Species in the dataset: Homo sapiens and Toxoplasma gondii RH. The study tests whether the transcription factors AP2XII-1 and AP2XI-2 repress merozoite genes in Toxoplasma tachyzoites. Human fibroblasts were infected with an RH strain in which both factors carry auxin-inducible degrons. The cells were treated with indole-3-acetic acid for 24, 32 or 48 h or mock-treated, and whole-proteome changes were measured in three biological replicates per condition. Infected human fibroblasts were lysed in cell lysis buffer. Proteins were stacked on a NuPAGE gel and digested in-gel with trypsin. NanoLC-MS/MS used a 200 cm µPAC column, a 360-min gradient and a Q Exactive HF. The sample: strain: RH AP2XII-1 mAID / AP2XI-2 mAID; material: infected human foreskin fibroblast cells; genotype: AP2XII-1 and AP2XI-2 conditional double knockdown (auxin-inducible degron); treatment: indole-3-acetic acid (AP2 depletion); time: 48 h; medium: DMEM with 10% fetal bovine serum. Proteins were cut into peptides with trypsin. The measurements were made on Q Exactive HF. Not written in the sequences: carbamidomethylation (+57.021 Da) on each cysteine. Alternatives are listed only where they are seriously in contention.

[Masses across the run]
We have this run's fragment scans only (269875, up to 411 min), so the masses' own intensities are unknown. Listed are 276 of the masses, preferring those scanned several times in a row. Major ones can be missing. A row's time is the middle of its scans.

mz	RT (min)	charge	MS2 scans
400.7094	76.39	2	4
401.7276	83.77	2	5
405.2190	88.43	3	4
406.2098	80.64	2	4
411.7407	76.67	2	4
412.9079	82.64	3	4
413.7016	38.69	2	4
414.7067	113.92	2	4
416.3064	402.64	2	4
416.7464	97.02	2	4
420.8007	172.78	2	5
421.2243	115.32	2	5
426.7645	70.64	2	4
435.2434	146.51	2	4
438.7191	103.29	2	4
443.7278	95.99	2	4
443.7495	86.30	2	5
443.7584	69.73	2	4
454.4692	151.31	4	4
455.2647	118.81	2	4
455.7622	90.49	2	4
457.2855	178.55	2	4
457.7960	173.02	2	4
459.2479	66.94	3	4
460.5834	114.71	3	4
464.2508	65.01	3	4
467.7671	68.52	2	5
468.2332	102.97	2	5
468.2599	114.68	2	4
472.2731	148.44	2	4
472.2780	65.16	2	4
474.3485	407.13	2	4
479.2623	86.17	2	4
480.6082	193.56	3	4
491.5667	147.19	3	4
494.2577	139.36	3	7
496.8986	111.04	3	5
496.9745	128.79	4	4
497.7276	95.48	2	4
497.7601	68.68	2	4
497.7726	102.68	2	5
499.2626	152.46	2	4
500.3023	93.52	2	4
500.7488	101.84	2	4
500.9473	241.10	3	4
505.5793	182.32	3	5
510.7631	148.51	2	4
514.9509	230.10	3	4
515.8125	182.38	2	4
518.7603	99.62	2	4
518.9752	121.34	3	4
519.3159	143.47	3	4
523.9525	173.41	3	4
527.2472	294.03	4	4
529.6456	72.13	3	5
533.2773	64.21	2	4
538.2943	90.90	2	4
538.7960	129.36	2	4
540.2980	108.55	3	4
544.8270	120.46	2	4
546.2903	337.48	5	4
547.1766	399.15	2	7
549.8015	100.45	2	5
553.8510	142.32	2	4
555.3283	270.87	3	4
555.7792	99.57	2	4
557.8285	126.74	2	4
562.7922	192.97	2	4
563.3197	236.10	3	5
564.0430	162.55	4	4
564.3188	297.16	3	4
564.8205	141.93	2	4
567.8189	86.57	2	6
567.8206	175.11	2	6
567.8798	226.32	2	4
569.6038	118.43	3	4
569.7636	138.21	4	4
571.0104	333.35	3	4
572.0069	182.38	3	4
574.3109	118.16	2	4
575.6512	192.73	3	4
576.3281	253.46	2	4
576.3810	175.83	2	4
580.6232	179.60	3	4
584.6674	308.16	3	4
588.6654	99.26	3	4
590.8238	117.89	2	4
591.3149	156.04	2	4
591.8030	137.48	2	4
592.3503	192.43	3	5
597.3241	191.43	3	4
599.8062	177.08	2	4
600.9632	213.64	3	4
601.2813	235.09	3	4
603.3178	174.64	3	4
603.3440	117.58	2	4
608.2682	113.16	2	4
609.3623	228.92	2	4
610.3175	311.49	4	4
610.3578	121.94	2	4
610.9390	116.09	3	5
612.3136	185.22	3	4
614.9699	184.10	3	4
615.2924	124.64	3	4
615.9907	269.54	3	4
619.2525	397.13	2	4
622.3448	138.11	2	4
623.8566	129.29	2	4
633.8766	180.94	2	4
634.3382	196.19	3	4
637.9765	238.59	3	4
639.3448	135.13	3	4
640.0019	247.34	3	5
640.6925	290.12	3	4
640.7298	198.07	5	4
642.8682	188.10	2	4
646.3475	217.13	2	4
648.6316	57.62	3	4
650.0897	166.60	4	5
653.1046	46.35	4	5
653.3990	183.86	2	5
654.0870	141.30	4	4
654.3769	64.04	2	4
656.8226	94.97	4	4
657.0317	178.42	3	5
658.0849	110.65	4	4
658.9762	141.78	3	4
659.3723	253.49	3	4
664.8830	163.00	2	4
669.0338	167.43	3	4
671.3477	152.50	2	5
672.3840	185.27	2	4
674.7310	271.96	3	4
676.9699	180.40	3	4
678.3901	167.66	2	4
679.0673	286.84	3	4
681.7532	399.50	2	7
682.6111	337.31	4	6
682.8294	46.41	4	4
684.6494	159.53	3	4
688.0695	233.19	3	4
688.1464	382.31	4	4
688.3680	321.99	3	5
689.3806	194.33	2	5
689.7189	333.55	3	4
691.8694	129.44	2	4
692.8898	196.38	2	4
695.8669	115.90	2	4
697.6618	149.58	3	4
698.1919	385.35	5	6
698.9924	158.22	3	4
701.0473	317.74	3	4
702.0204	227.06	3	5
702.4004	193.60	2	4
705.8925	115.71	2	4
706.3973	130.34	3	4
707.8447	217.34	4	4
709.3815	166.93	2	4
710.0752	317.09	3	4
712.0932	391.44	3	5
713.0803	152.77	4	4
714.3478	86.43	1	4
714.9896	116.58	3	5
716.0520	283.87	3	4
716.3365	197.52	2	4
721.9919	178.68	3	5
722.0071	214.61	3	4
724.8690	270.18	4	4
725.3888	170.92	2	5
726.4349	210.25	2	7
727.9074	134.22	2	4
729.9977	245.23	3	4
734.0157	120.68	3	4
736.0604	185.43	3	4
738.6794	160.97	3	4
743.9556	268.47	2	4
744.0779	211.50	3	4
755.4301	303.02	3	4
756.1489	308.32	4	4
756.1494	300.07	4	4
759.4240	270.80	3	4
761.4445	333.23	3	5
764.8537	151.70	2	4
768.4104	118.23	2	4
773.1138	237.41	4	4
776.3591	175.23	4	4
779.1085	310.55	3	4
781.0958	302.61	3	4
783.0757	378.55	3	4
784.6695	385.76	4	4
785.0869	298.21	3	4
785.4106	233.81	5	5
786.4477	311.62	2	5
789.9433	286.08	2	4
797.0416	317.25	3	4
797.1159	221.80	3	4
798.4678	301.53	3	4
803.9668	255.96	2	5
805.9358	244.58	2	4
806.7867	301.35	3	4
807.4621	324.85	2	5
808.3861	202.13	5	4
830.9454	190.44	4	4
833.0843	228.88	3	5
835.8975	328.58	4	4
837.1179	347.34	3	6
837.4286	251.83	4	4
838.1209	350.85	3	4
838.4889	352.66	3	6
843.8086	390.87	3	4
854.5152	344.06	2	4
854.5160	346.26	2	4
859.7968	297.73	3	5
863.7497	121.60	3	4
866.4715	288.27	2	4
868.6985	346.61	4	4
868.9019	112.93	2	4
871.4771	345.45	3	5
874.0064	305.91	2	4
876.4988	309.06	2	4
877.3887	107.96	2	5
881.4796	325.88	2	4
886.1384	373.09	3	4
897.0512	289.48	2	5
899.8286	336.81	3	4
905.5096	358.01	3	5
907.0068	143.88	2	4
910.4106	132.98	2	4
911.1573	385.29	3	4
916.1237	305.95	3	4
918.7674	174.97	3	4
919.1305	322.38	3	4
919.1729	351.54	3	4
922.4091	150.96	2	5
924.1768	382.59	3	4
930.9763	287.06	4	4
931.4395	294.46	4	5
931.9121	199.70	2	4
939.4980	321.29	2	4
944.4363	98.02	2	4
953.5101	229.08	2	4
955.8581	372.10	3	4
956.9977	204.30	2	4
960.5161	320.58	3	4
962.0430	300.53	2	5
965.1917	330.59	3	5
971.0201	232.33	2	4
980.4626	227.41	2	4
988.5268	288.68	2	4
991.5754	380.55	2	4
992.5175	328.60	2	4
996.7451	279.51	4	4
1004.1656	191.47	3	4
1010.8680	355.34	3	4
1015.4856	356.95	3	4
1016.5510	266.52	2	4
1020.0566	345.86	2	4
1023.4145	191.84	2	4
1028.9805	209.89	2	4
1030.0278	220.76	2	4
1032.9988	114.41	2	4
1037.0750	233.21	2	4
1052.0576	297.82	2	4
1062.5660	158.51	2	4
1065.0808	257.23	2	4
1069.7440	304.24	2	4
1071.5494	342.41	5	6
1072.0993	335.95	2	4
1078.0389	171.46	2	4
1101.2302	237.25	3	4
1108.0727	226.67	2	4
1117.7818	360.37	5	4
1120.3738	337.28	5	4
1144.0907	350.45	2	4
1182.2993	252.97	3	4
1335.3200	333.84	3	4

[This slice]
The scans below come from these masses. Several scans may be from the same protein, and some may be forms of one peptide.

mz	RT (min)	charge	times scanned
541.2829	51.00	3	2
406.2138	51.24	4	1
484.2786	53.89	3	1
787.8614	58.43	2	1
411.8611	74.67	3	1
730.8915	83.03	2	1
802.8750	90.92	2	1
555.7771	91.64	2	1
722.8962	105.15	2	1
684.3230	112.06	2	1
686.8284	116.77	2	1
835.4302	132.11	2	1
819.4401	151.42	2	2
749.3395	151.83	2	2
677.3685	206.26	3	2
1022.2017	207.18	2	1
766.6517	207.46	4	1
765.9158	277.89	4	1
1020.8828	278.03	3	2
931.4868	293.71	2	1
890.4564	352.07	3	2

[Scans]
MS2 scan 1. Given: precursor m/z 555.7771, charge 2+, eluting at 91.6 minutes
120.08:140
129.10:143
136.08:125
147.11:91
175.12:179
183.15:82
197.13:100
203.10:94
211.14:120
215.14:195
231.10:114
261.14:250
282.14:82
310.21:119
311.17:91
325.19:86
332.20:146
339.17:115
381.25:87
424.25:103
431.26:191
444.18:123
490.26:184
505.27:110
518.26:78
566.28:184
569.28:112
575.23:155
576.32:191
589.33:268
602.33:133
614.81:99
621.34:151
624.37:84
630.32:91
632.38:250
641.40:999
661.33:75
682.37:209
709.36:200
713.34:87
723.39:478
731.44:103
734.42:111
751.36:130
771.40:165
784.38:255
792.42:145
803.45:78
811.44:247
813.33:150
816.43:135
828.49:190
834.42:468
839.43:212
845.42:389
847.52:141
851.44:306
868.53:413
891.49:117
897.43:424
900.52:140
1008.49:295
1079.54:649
What each peak is:
Imm-F	120.08
y_1-H2O	129.10
y_1	147.11
y_4	505.27
y_5	576.32
y_6	723.39
y_7-NH3	834.42
y_7	851.44
Interpretation: VCQFANMLK (0.90)
From: Acetyl-coenzyme A synthetase (TGVEG_266640, A0A125YT22, Toxoplasma gondii)

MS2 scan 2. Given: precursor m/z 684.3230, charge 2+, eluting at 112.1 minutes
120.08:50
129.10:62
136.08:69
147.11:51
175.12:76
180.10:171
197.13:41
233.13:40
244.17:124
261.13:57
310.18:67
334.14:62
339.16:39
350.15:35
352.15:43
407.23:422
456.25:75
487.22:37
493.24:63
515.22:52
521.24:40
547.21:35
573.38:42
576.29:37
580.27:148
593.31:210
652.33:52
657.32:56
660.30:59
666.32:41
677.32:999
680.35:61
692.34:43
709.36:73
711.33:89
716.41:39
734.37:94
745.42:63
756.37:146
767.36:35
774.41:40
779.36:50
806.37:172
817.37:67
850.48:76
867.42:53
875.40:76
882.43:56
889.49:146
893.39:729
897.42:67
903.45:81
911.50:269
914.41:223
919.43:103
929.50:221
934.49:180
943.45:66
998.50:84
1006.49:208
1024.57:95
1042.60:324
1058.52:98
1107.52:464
What each peak is:
y_1-H2O	129.10
Imm-Y	136.08
y_1	147.11
b_2-CH4SO	197.13
a_2	233.13
b_2	261.13
y_2	310.18
int(STY-H2O)	334.14
int(STY)	352.15
y_3	407.23
int(STYY)	515.22
y_4-NH3	576.29
y_4	593.31
y_5	756.37
b_7-CH4SO	897.42
y_6	919.43
y_8	1107.52
Interpretation: LM[Oxidation]STYYWPYK (0.99)
From: Acetyl-coenzyme A synthetase (TGVEG_266640, A0A125YT22, Toxoplasma gondii)

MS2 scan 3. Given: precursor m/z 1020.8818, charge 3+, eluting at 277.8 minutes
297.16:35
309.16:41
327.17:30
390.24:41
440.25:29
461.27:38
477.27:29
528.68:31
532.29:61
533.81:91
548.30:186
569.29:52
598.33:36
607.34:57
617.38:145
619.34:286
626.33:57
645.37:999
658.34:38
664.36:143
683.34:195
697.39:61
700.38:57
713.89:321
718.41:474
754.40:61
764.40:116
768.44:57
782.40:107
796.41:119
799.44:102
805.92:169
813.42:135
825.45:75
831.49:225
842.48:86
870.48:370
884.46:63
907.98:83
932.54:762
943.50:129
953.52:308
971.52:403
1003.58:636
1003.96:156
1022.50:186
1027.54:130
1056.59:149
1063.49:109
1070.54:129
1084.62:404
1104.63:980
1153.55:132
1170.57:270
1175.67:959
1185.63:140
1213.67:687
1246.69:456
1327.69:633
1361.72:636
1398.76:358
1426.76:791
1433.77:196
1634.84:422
What each peak is:
int(PGAT)	327.17
y_4	390.24
int(PGATL)	440.25
y_5	461.27
b_9-H2O^2+	477.27
b_4	532.29
b_10-H2O^2+	533.81
y_6	548.30
int(PGATLE)	569.29
b_11-H2O^2+	598.33
b_11^2+	607.34
a_5	617.38
y_7	619.34
b_5	645.37
b_12^2+	664.36
b_13^2+	713.89
y_8	718.41
b_14^2+	764.40
b_7	799.44
b_15-H2O^2+	805.92
y_9	831.49
b_8	870.48
b_17^2+	907.98
y_10	932.54
b_18^2+	943.50
b_9-H2O	953.52
b_9	971.52
y_11	1003.58
b_10	1084.62
y_12	1104.63
y_13	1175.67
b_11	1213.67
y_14	1246.69
b_12	1327.69
y_15	1361.72
b_13	1426.76
y_18	1634.84
Interpretation: IRDFLPGATLENVTTADAATATLVASATAAK (0.99)
From: SRS22E (BN1205_036260, B6KGD1, Toxoplasma gondii)

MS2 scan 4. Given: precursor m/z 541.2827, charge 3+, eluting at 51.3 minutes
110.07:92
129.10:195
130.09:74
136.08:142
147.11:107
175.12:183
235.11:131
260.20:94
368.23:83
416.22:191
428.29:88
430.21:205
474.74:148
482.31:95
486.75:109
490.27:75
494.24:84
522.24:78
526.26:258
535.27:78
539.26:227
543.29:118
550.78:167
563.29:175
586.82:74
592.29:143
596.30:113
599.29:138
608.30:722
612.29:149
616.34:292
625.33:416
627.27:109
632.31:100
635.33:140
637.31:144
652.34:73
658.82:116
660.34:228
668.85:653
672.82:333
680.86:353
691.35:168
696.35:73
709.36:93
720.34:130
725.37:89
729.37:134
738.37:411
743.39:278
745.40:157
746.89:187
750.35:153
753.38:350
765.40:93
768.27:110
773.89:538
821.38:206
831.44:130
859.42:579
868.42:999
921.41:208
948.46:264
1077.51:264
What each peak is:
Imm-H	110.07
y_1-H2O	129.10
y_1-NH3	130.09
y_1	147.11
y_2	260.20
b_8-H2O^2+	430.21
b_9-H2O^2+	486.75
y_8^2+	490.27
precursor-H2O^3+	535.27
b_10-H2O^2+	550.78
b_11-H2O^2+	608.30
y_10-H2O^2+	616.34
y_10^2+	625.33
y_5	632.31
y_11-NH3^2+	660.34
y_11^2+	668.85
b_12-H2O^2+	672.82
b_13-H2O^2+	729.37
b_13^2+	738.37
y_6	745.40
y_13^2+	746.89
b_8-H2O	859.42
Interpretation: EGVSNRPHLQDELK (0.99)
From: Acetyl-coenzyme A synthetase (TGVEG_266640, A0A125YT22, Toxoplasma gondii)

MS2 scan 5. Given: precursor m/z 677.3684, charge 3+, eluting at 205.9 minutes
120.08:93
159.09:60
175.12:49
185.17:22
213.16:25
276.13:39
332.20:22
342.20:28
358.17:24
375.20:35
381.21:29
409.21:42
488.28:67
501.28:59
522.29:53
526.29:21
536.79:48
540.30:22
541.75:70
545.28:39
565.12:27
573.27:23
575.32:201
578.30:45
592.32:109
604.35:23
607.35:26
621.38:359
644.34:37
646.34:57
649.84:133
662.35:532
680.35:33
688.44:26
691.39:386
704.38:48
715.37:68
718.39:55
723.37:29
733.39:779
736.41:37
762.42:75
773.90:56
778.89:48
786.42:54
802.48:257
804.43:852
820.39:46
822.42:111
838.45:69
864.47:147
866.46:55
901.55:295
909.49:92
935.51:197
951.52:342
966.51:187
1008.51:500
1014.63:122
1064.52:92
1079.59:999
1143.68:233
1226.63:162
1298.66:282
What each peak is:
Imm-F	120.08
y_1	175.12
int(VI-CO)	185.17
int(VI)	213.16
int(FAG)	276.13
y_3-NH3	358.17
y_3	375.20
y_4	488.28
b_11^2+	540.30
y_5	575.32
b_6	592.32
y_6-H2O	644.34
y_6	662.35
b_7	691.39
y_7-H2O	715.37
y_7	733.39
y_10	1008.51
b_11	1079.59
y_12	1226.63
Interpretation: IGAVHNVIFAGFAASSLAER (0.99)
From: Acetyl-coenzyme A synthetase (TGVEG_266640, A0A125YT22, Toxoplasma gondii)

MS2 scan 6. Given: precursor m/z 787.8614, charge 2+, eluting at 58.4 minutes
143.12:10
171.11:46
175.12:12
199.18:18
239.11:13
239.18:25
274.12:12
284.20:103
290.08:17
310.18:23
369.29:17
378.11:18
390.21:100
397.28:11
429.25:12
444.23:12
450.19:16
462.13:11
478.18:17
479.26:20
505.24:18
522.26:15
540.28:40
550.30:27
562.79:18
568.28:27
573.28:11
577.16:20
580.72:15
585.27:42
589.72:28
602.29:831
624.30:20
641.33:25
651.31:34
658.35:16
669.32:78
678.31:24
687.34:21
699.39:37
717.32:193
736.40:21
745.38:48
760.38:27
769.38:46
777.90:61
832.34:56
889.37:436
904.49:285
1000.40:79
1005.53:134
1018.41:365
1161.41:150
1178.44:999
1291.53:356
What each peak is:
a_2	143.12
b_2	171.11
y_1	175.12
int(IC)	274.12
b_3	284.20
int(CE)	290.08
a_4	369.29
y_3	390.21
b_4	397.28
int(CEGD)	462.13
y_4	505.24
y_10-H2O^2+	580.72
y_5-NH3	585.27
y_10^2+	589.72
y_5	602.29
y_6	717.32
y_7	832.34
y_8	889.37
y_9-H2O	1000.40
y_9	1018.41
y_10-NH3	1161.41
y_10	1178.44
y_11	1291.53
Interpretation: VALICEGDDPDQSR (0.99)
From: Acetyl-coenzyme A synthetase (TGVEG_266640, A0A125YT22, Toxoplasma gondii)

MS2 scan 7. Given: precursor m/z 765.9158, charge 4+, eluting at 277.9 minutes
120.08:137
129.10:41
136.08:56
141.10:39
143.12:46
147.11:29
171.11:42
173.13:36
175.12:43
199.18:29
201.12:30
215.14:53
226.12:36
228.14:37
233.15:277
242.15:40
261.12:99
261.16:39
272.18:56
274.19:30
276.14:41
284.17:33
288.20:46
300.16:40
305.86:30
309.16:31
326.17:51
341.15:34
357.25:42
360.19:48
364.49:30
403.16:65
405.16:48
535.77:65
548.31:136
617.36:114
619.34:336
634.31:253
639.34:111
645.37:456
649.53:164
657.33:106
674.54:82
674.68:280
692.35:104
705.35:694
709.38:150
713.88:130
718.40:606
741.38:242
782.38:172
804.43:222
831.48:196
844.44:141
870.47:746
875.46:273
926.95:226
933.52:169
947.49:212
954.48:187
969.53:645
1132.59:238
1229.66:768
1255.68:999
Same neutral mass as scan 3, at another charge and at about the same time. The peaks in common include that scan's b_5, b_8, b_13^2+, y_6, y_7, y_8 and y_9.
What each peak is:
Imm-F	120.08
y_1-H2O	129.10
y_1	147.11
y_2-NH3	201.12
y_6	548.31
y_7	619.34
b_5	645.37
b_13^2+	713.88
y_8	718.40
y_9	831.48
b_8	870.47
b_9-NH3	954.48
y_14-NH3	1229.66
Interpretation: IRDFLPGATLENVTTADAATATLVASATAAK (0.90)
From: SRS22E (BN1205_036260, B6KGD1, Toxoplasma gondii)

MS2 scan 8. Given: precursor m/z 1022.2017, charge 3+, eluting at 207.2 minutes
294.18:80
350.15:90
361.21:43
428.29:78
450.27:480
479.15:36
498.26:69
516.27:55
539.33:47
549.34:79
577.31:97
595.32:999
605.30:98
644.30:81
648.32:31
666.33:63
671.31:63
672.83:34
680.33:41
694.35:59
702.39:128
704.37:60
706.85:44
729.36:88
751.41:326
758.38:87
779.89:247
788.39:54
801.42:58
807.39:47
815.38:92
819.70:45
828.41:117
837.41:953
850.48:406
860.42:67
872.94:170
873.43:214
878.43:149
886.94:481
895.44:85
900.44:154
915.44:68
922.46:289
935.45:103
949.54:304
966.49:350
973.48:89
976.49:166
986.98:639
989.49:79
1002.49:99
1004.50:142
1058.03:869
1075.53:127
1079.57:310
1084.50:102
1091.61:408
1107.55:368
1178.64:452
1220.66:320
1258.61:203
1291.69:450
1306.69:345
What each peak is:
int(PHD)	350.15
y_3	361.21
y_4	498.26
b_5	516.27
y_5-H2O	577.31
y_5	595.32
y_7	751.41
b_7	758.38
b_14^2+	779.89
b_15-H2O^2+	828.41
b_15^2+	837.41
y_8	850.48
b_16-NH3^2+	878.43
b_16^2+	886.94
b_8	895.44
b_17^2+	922.46
y_9	949.54
b_9	966.49
b_18^2+	986.98
b_20^2+	1058.03
b_10	1079.57
y_11	1091.61
b_21^2+	1107.55
b_11	1178.64
y_12	1220.66
y_13	1291.69
b_12	1306.69
Interpretation: LTTAEIEHALVQHDDVAEAAVVGVPHDVK isolated at M+1 (0.99)
From: Acetyl-coenzyme A synthetase (TGVEG_266640, A0A125YT22, Toxoplasma gondii)

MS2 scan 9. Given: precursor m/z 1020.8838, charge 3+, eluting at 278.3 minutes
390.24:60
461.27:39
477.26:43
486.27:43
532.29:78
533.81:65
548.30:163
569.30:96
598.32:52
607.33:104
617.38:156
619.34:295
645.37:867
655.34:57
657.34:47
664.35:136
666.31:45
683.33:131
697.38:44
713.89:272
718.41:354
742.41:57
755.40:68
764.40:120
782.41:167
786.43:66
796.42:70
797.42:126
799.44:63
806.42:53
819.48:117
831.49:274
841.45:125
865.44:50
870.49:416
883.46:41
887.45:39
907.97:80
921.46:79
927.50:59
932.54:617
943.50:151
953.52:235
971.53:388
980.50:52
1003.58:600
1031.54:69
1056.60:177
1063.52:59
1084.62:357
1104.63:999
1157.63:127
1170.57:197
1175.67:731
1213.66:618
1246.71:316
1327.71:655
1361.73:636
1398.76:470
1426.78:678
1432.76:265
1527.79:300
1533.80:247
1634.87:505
Same neutral mass as scan 7, at another charge and at about the same time. Shared peaks include scan 7's b_5, b_8, b_13^2+, y_6, y_7, y_8 and y_9.
What each peak is:
y_4	390.24
y_5	461.27
b_9-H2O^2+	477.26
b_9^2+	486.27
b_4	532.29
b_10-H2O^2+	533.81
y_6	548.30
int(PGATLE)	569.30
b_11-H2O^2+	598.32
b_11^2+	607.33
a_5	617.38
y_7	619.34
b_5	645.37
b_12^2+	664.35
b_13^2+	713.89
y_8	718.41
b_14-H2O^2+	755.40
b_14^2+	764.40
b_7	799.44
b_15-NH3^2+	806.42
y_9	831.49
b_16-H2O^2+	841.45
b_8	870.49
b_17^2+	907.97
y_10	932.54
b_18^2+	943.50
b_9-H2O	953.52
b_9	971.53
y_21-NH3^2+	980.50
y_11	1003.58
b_10	1084.62
y_12	1104.63
y_13	1175.67
b_11	1213.66
y_14	1246.71
b_12	1327.71
y_15	1361.73
b_13	1426.78
y_16	1432.76
y_17	1533.80
y_18	1634.87
Interpretation: IRDFLPGATLENVTTADAATATLVASATAAK (0.99)
From: SRS22E (BN1205_036260, B6KGD1, Toxoplasma gondii)

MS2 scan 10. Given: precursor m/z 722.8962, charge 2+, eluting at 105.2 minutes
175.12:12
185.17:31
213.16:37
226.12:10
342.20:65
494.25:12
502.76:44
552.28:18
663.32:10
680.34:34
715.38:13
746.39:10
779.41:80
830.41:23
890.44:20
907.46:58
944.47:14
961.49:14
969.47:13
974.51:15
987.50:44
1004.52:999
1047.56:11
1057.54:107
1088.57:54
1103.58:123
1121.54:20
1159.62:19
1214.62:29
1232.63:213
What each peak is:
y_1	175.12
a_2	185.17
b_2	213.16
int(PQ)	226.12
b_3	342.20
y_8-NH3^2+	494.25
y_8^2+	502.76
y_4	552.28
y_5-NH3	663.32
y_5	680.34
int(PQVQYV)	715.38
y_6	779.41
y_7-NH3	890.44
y_7	907.46
y_8-NH3	987.50
y_8	1004.52
y_9	1103.58
y_10-H2O	1214.62
y_10	1232.63
Interpretation: VIEVPQVQYVDR (0.99)
From: Alveolin domain containing intermediate filament IMC4 (BN1205_024040, A0A0F7UX90, Toxoplasma gondii)

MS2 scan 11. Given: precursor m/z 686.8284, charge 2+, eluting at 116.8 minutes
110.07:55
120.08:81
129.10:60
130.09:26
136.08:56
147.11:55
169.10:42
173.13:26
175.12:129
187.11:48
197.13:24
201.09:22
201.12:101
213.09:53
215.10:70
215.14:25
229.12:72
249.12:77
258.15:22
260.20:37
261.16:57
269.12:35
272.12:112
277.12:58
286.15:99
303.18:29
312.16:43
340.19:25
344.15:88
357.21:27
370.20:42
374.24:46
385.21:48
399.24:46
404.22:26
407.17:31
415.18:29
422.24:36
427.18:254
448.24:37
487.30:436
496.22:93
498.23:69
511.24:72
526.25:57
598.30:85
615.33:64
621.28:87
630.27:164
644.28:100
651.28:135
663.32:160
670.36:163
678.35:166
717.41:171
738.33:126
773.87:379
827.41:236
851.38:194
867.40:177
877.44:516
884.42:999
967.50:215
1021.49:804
What each peak is:
y_1	175.12
y_3	448.24
b_5	496.22
y_6	717.41
y_7	877.44
Interpretation: [Gln->pyro-Glu]-QGNNVCGVLCIR (0.90)
From: Acetyl-coenzyme A synthetase (TGVEG_266640, A0A125YT22, Toxoplasma gondii)

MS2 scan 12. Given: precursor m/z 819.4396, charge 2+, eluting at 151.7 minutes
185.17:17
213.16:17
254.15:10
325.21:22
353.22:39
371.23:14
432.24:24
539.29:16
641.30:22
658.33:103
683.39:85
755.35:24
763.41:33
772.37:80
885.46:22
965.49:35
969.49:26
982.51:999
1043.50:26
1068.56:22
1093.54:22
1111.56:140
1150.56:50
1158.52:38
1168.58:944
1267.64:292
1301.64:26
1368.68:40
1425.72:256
What each peak is:
a_2	185.17
b_2	213.16
b_4-H2O	353.22
b_4	371.23
y_3	432.24
y_5-NH3	641.30
y_5	658.33
y_6-NH3	755.35
y_6	772.37
y_7	885.46
y_8-NH3	965.49
y_8	982.51
y_9-H2O	1093.54
y_9	1111.56
y_10-H2O	1150.56
y_10	1168.58
y_11	1267.64
y_13	1425.72
Interpretation: VLGTVGEPINPEAWR (0.99)
From: Acetyl-coenzyme A synthetase (TGVEG_266640, A0A125YT22, Toxoplasma gondii)

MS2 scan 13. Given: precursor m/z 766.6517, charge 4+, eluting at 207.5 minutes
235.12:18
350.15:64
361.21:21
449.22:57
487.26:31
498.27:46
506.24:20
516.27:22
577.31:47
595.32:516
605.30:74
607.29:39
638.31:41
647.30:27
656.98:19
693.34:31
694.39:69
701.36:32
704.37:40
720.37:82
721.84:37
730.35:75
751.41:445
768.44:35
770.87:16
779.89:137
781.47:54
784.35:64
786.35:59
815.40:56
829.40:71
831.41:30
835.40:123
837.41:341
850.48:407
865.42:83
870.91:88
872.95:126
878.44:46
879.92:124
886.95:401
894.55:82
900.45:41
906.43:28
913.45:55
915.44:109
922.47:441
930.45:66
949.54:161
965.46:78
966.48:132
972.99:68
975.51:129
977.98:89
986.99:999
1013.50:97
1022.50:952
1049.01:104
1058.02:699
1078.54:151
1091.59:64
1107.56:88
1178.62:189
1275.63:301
What each peak is:
int(PH)	235.12
int(PHD)	350.15
y_3	361.21
int(VPHD)	449.22
y_4	498.27
b_5	516.27
y_5-H2O	577.31
y_5	595.32
y_6	694.39
y_7	751.41
b_14^2+	779.89
b_15^2+	837.41
y_8	850.48
b_16-NH3^2+	878.44
b_16^2+	886.95
b_17-H2O^2+	913.45
b_17^2+	922.47
y_9	949.54
b_9	966.48
b_18-H2O^2+	977.98
b_18^2+	986.99
b_19-H2O^2+	1013.50
b_19^2+	1022.50
b_20-H2O^2+	1049.01
b_20^2+	1058.02
b_21^2+	1107.56
Interpretation: LTTAEIEHALVQHDDVAEAAVVGVPHDVK (0.99)
From: Acetyl-coenzyme A synthetase (TGVEG_266640, A0A125YT22, Toxoplasma gondii)

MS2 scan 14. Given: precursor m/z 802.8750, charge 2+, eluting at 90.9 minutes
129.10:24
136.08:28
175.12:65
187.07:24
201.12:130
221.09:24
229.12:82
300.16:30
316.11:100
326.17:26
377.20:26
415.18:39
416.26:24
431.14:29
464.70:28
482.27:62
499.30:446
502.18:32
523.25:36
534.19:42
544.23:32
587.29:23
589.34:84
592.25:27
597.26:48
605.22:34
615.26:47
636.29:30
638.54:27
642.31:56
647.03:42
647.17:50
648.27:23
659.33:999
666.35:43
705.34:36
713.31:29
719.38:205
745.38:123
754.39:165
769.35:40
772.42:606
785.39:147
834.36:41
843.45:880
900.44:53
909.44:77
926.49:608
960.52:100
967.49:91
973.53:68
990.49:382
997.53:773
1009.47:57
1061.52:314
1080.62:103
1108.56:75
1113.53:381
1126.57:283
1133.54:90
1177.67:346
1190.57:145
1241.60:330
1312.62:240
What each peak is:
y_1	175.12
int(AD)	187.07
a_2	201.12
b_2	229.12
b_3	300.16
int(ADE)	316.11
b_4	415.18
y_4-NH3	482.27
y_4	499.30
b_5	544.23
b_6-H2O	597.26
b_6	615.26
y_5-NH3	642.31
y_5	659.33
y_6	772.42
y_7	843.45
y_8-CH4SO	926.49
y_8	990.49
y_9-CH4SO	997.53
y_9	1061.52
y_10-CH4SO	1126.57
y_10	1190.57
y_11-CH4SO	1241.60
Interpretation: DIADEAM[Oxidation]AICPQVR (0.99)
From: Acetyl-coenzyme A synthetase (TGVEG_266640, A0A125YT22, Toxoplasma gondii)

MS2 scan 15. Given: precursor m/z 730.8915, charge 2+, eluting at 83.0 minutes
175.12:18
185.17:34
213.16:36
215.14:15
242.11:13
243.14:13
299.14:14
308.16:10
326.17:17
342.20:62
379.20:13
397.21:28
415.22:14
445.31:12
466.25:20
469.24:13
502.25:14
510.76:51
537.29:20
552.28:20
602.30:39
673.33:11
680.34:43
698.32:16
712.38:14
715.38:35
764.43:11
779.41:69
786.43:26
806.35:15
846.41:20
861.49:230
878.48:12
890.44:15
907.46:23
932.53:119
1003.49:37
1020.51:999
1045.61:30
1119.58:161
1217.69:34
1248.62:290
Against scan 10, this peptide measures about 15.99 Da heavier. Recurring here: that scan's b_2, b_3, y_1, y_4, y_5, y_6 and y_7. Shifted by that mass, divided by the ion's charge: scan 10's y_8 to 1020.51, y_8^2+ to 510.76, y_9 to 1119.58, y_10 to 1248.62.
What each peak is:
y_1	175.12
a_2	185.17
b_2	213.16
int(IE-CO)	215.14
int(P[Oxidation]Q)	242.11
int(IE)	243.14
b_3	342.20
int(P[Oxidation]QVQ)	469.24
y_8-NH3^2+	502.25
y_8^2+	510.76
y_4	552.28
y_5	680.34
y_6	779.41
y_7-NH3	890.44
y_7	907.46
y_8-NH3	1003.49
y_8	1020.51
y_9	1119.58
y_10	1248.62
Interpretation: VIEVP[Oxidation]QVQYVDR (0.90)
From: Alveolin domain containing intermediate filament IMC4 (BN1205_024040, A0A0F7UX90, Toxoplasma gondii)

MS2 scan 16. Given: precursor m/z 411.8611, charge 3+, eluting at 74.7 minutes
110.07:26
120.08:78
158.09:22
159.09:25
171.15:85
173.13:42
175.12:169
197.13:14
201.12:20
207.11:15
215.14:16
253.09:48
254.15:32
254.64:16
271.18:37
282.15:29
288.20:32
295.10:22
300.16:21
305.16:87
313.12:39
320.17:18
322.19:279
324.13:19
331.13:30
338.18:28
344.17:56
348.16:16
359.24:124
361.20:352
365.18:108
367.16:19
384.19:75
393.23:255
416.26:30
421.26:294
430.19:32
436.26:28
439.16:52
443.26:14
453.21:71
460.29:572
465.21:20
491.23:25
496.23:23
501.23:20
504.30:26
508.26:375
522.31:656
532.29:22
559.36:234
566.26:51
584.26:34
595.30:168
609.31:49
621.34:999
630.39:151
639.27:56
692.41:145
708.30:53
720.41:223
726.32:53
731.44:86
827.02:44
What each peak is:
Imm-H	110.07
Imm-F	120.08
y_1-NH3	158.09
Imm-W	159.09
a_2	173.13
y_1	175.12
b_2	201.12
y_3^2+	254.64
b_3-H2O	320.17
int(HDA)	324.13
b_3	338.18
y_2-NH3	344.17
y_2	361.20
int(HDAD)	439.16
b_4	453.21
y_3-NH3	491.23
y_4	595.30
b_6	639.27
b_7-H2O	708.30
b_7	726.32
Interpretation: SLHDADSFWR (0.99)
From: Acetyl-coenzyme A synthetase (TGVEG_266640, A0A125YT22, Toxoplasma gondii)
Likely also present: EGLTVFR/2 at m/z 411.23, with b_3 300.16, y_2 322.19, y_3 421.26, y_4 522.31, y_6 692.41

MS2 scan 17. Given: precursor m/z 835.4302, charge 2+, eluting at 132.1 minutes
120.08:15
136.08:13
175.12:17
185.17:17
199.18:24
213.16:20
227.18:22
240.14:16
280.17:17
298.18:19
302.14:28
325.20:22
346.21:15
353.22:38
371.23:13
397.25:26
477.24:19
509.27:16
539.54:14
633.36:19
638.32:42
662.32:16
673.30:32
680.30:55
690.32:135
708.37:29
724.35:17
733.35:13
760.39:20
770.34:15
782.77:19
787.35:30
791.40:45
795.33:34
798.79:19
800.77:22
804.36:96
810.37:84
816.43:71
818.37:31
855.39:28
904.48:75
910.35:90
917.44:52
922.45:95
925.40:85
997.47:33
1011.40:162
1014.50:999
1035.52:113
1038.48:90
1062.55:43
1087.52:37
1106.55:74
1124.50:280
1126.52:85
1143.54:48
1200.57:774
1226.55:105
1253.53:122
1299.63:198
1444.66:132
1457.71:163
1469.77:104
Compared with scan 12, the neutral mass is about 31.98 Da heavier. Shared peaks include scan 12's b_2 and b_4. Moved by the same mass: that scan's y_5 to 690.32, y_6 to 804.36, y_7 to 917.44, y_8 to 1014.50, y_9 to 1143.54.
What each peak is:
y_1	175.12
a_2	185.17
b_2	213.16
b_4-H2O	353.22
b_4	371.23
y_5-NH3	673.30
y_5	690.32
y_6-NH3	787.35
y_6	804.36
y_7	917.44
y_8-NH3	997.47
y_8	1014.50
y_9-NH3	1126.52
y_9	1143.54
y_10	1200.57
y_11	1299.63
y_13	1457.71
Interpretation: VLGTVGEPINPEAW[Dioxidation]R (0.85); else something unlisted (0.15)
From: Acetyl-coenzyme A synthetase (TGVEG_266640, A0A125YT22, Toxoplasma gondii)

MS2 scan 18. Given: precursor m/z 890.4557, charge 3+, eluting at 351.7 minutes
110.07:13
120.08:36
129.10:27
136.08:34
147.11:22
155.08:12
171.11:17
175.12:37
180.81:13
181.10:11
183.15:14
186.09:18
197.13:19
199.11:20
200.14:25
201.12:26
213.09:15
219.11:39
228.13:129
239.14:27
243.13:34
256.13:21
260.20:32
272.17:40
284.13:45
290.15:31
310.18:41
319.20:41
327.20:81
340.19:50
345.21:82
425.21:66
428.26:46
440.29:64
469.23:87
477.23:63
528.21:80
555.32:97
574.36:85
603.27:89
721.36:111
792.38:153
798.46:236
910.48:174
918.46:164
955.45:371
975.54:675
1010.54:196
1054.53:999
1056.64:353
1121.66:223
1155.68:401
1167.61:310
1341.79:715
What each peak is:
Imm-Y	136.08
int(GP)	155.08
y_1	175.12
int(SI)	201.12
int(EI)	243.13
b_3-NH3	284.13
int(PEI)	340.19
y_4	477.23
y_6	721.36
y_7	792.38
y_8	955.45
b_9	975.54
y_9	1054.53
y_10	1167.61
Interpretation: KGDVVSIYLPM[Oxidation]GPEIVYAMLACAR (0.90)
From: Acetyl-coenzyme A synthetase (TGVEG_266640, A0A125YT22, Toxoplasma gondii)
Likely also present: VQVLADVGQLALAALTAK/2 at m/z 891.03, with y_1 147.11, b_2 228.13, b_3 327.20, b_4 440.29, y_6 574.36, y_11 1056.64, y_14 1341.79

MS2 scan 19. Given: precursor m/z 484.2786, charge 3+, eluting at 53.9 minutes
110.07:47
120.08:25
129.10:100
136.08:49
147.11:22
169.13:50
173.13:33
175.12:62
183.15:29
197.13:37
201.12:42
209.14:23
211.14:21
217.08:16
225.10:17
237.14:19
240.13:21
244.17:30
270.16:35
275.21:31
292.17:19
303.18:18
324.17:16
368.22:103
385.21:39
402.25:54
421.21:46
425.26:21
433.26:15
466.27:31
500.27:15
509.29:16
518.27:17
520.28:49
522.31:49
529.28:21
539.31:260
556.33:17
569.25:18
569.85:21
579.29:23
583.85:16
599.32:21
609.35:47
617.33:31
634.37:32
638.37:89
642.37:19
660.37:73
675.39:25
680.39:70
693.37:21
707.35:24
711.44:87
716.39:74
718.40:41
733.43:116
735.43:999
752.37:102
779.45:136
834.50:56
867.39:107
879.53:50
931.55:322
What each peak is:
Imm-H	110.07
Imm-Y	136.08
int(VP-CO)	169.13
y_1	175.12
int(VP)	197.13
int(VH-CO)	209.14
int(VH)	237.14
y_4^2+	270.16
b_2	292.17
y_2	303.18
y_6^2+	368.22
y_3	402.25
b_3	421.21
int(VPVH)	433.26
b_4	520.28
y_4	539.31
b_5-H2O	599.32
b_5	617.33
y_5	638.37
b_6	716.39
y_6-NH3	718.40
y_6	735.43
y_7	834.50
y_8	931.55
Interpretation: YKEVPVPVHVQR (0.99)
From: Alveolin domain containing intermediate filament IMC4 (BN1205_024040, A0A0F7UX90, Toxoplasma gondii)

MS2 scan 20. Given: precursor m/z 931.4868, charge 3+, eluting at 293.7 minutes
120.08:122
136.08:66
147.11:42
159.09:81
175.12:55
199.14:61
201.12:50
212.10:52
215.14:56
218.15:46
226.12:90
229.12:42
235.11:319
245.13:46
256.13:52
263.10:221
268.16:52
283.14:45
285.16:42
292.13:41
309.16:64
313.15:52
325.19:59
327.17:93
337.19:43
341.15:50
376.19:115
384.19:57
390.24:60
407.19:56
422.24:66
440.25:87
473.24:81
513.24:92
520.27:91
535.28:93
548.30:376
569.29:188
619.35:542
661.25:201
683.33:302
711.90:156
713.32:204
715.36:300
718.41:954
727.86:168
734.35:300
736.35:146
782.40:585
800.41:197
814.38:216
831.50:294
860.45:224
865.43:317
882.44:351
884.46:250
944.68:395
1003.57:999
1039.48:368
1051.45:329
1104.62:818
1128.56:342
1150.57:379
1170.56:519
What each peak is:
Imm-F	120.08
y_1	147.11
y_2-NH3	201.12
y_2	218.15
int(PGA)	226.12
a_2	235.11
b_2	263.10
int(LPG)	268.16
int(PGAT)	327.17
b_3	376.19
y_4	390.24
int(PGATL)	440.25
b_4	473.24
y_6	548.30
int(PGATLE)	569.29
y_7	619.35
y_8	718.41
y_9	831.50
y_11	1003.57
y_12	1104.62
Interpretation: DFLPGATLENVTTADAATATLVASATAAK isolated at M+1 (0.85); else something unlisted (0.15)
From: SRS22E (BN1205_036260, B6KGD1, Toxoplasma gondii)

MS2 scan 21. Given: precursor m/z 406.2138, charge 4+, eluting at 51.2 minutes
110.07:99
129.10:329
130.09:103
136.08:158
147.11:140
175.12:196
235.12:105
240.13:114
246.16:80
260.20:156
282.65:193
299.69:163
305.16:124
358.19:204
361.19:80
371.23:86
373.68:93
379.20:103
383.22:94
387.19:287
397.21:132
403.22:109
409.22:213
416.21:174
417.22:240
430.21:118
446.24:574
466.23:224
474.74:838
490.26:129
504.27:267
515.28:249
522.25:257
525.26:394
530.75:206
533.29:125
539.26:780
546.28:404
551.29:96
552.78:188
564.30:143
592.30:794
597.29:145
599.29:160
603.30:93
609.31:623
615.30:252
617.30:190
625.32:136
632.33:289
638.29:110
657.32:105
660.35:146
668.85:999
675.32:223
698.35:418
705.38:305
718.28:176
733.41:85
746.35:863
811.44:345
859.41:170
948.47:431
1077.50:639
The same neutral mass as scan 4, in a different charge state and at about the same time. The peaks in common include scan 4's y_1, y_2, y_5 and y_11^2+.
What each peak is:
Imm-H	110.07
y_1-H2O	129.10
y_1-NH3	130.09
y_1	147.11
y_2	260.20
int(SNR)	358.19
y_3-H2O	371.23
y_10^3+	417.22
b_8-H2O^2+	430.21
y_11^3+	446.24
y_4	504.27
y_5-NH3	615.30
b_11^2+	617.30
y_5	632.33
y_11^2+	668.85
b_8-H2O	859.41
Interpretation: EGVSNRPHLQDELK (0.99)
From: Acetyl-coenzyme A synthetase (TGVEG_266640, A0A125YT22, Toxoplasma gondii)

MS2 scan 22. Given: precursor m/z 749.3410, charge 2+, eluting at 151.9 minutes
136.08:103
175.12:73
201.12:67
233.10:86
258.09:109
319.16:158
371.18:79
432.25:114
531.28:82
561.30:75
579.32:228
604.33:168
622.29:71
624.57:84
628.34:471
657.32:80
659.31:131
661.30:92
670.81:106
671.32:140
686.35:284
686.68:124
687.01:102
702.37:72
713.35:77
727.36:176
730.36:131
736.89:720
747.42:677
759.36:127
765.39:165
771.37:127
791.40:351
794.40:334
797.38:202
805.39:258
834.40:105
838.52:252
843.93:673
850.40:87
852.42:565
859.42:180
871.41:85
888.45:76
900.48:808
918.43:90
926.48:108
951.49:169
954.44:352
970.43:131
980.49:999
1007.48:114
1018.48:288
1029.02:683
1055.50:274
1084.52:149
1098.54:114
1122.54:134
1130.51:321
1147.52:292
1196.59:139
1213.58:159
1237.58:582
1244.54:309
What each peak is:
a_2	233.10
y_3	319.16
y_4	432.25
y_5	579.32
y_6	765.39
y_7-H2O	834.40
y_7	852.42
y_8	951.49
y_10	1122.54
y_11	1237.58
Interpretation: MEDGNVSWFLN[Deamidated]GK (0.95)
From: Acetyl-coenzyme A synthetase (TGVEG_266640, A0A125YT22, Toxoplasma gondii)

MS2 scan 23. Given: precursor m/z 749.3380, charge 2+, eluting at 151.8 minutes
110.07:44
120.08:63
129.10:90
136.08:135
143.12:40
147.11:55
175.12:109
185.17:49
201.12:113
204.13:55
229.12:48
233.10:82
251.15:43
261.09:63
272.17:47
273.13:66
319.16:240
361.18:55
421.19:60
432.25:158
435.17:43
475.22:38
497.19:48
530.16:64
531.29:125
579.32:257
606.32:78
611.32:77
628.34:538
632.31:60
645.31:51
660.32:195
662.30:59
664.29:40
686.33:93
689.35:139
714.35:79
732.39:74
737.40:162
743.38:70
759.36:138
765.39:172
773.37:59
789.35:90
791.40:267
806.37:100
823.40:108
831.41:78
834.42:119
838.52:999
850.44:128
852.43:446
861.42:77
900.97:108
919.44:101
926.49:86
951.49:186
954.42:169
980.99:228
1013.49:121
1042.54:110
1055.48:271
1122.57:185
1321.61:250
Same precursor as scan 22 and at about the same time. Recurring here: scan 22's y_3, y_4, y_5, y_6, y_7 and y_8.
What each peak is:
Imm-F	120.08
y_1-H2O	129.10
y_1	147.11
y_2	204.13
a_2	233.10
b_2	261.09
y_3	319.16
int(SWF)	421.19
y_4	432.25
b_5-NH3	530.16
y_5	579.32
y_6	765.39
y_7-H2O	834.42
y_7	852.43
y_8	951.49
y_10	1122.57
Interpretation: MEDGNVSWFLN[Deamidated]GK (0.99)
From: Acetyl-coenzyme A synthetase (TGVEG_266640, A0A125YT22, Toxoplasma gondii)

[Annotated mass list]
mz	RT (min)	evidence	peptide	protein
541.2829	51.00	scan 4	EGVSNRPHLQDELK	Acetyl-coenzyme A synthetase (A0A125YT22)
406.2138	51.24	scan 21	EGVSNRPHLQDELK	Acetyl-coenzyme A synthetase (A0A125YT22)
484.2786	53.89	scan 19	YKEVPVPVHVQR	Alveolin domain containing intermediate filament IMC4 (A0A0F7UX90)
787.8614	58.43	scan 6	VALICEGDDPDQSR	Acetyl-coenzyme A synthetase (A0A125YT22)
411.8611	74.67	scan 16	SLHDADSFWR	Acetyl-coenzyme A synthetase (A0A125YT22)
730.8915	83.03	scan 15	VIEVP[Oxidation]QVQYVDR	Alveolin domain containing intermediate filament IMC4 (A0A0F7UX90)
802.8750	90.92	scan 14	DIADEAM[Oxidation]AICPQVR	Acetyl-coenzyme A synthetase (A0A125YT22)
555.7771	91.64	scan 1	VCQFANMLK	Acetyl-coenzyme A synthetase (A0A125YT22)
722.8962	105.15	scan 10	VIEVPQVQYVDR	Alveolin domain containing intermediate filament IMC4 (A0A0F7UX90)
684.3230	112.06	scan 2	LM[Oxidation]STYYWPYK	Acetyl-coenzyme A synthetase (A0A125YT22)
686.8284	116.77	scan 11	[Gln->pyro-Glu]-QGNNVCGVLCIR	Acetyl-coenzyme A synthetase (A0A125YT22)
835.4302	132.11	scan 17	VLGTVGEPINPEAW[Dioxidation]R	Acetyl-coenzyme A synthetase (A0A125YT22)
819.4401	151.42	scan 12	VLGTVGEPINPEAWR	Acetyl-coenzyme A synthetase (A0A125YT22)
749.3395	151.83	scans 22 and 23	MEDGNVSWFLN[Deamidated]GK	Acetyl-coenzyme A synthetase (A0A125YT22)
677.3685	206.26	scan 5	IGAVHNVIFAGFAASSLAER	Acetyl-coenzyme A synthetase (A0A125YT22)
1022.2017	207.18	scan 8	LTTAEIEHALVQHDDVAEAAVVGVPHDVK isolated at M+1	Acetyl-coenzyme A synthetase (A0A125YT22)
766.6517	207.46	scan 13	LTTAEIEHALVQHDDVAEAAVVGVPHDVK	Acetyl-coenzyme A synthetase (A0A125YT22)
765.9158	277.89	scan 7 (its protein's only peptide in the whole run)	IRDFLPGATLENVTTADAATATLVASATAAK	SRS22E (B6KGD1) (rests on one peptide)
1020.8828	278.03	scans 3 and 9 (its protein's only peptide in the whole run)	IRDFLPGATLENVTTADAATATLVASATAAK	SRS22E (B6KGD1) (rests on one peptide)
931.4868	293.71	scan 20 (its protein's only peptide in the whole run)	DFLPGATLENVTTADAATATLVASATAAK isolated at M+1	SRS22E (B6KGD1) (rests on one peptide)
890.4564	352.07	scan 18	KGDVVSIYLPM[Oxidation]GPEIVYAMLACAR	Acetyl-coenzyme A synthetase (A0A125YT22)

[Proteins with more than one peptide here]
- Scans 1, 2, 4, 5, 6, 8, 11, 12, 13, 14, 16, 17, 18, 21, 22 and 23: 12 peptides of Acetyl-coenzyme A synthetase (TGVEG_266640, A0A125YT22, Toxoplasma gondii). These scans cover residues 89-98, 119-131, 150-163, 174-182, 188-231, 257-270, 438-452, 514-525, 542-551, 585-613 and 625-638 of its 714 residues.
- Scans 3, 7, 9 and 20: 2 peptides of SRS22E (BN1205_036260, B6KGD1, Toxoplasma gondii). These scans cover residues 86-116 of its 181 residues.
- Scans 10, 15 and 19: 2 peptides of Alveolin domain containing intermediate filament IMC4 (BN1205_024040, A0A0F7UX90, Toxoplasma gondii). These scans cover residues 64-75 and 272-283 of its 452 residues.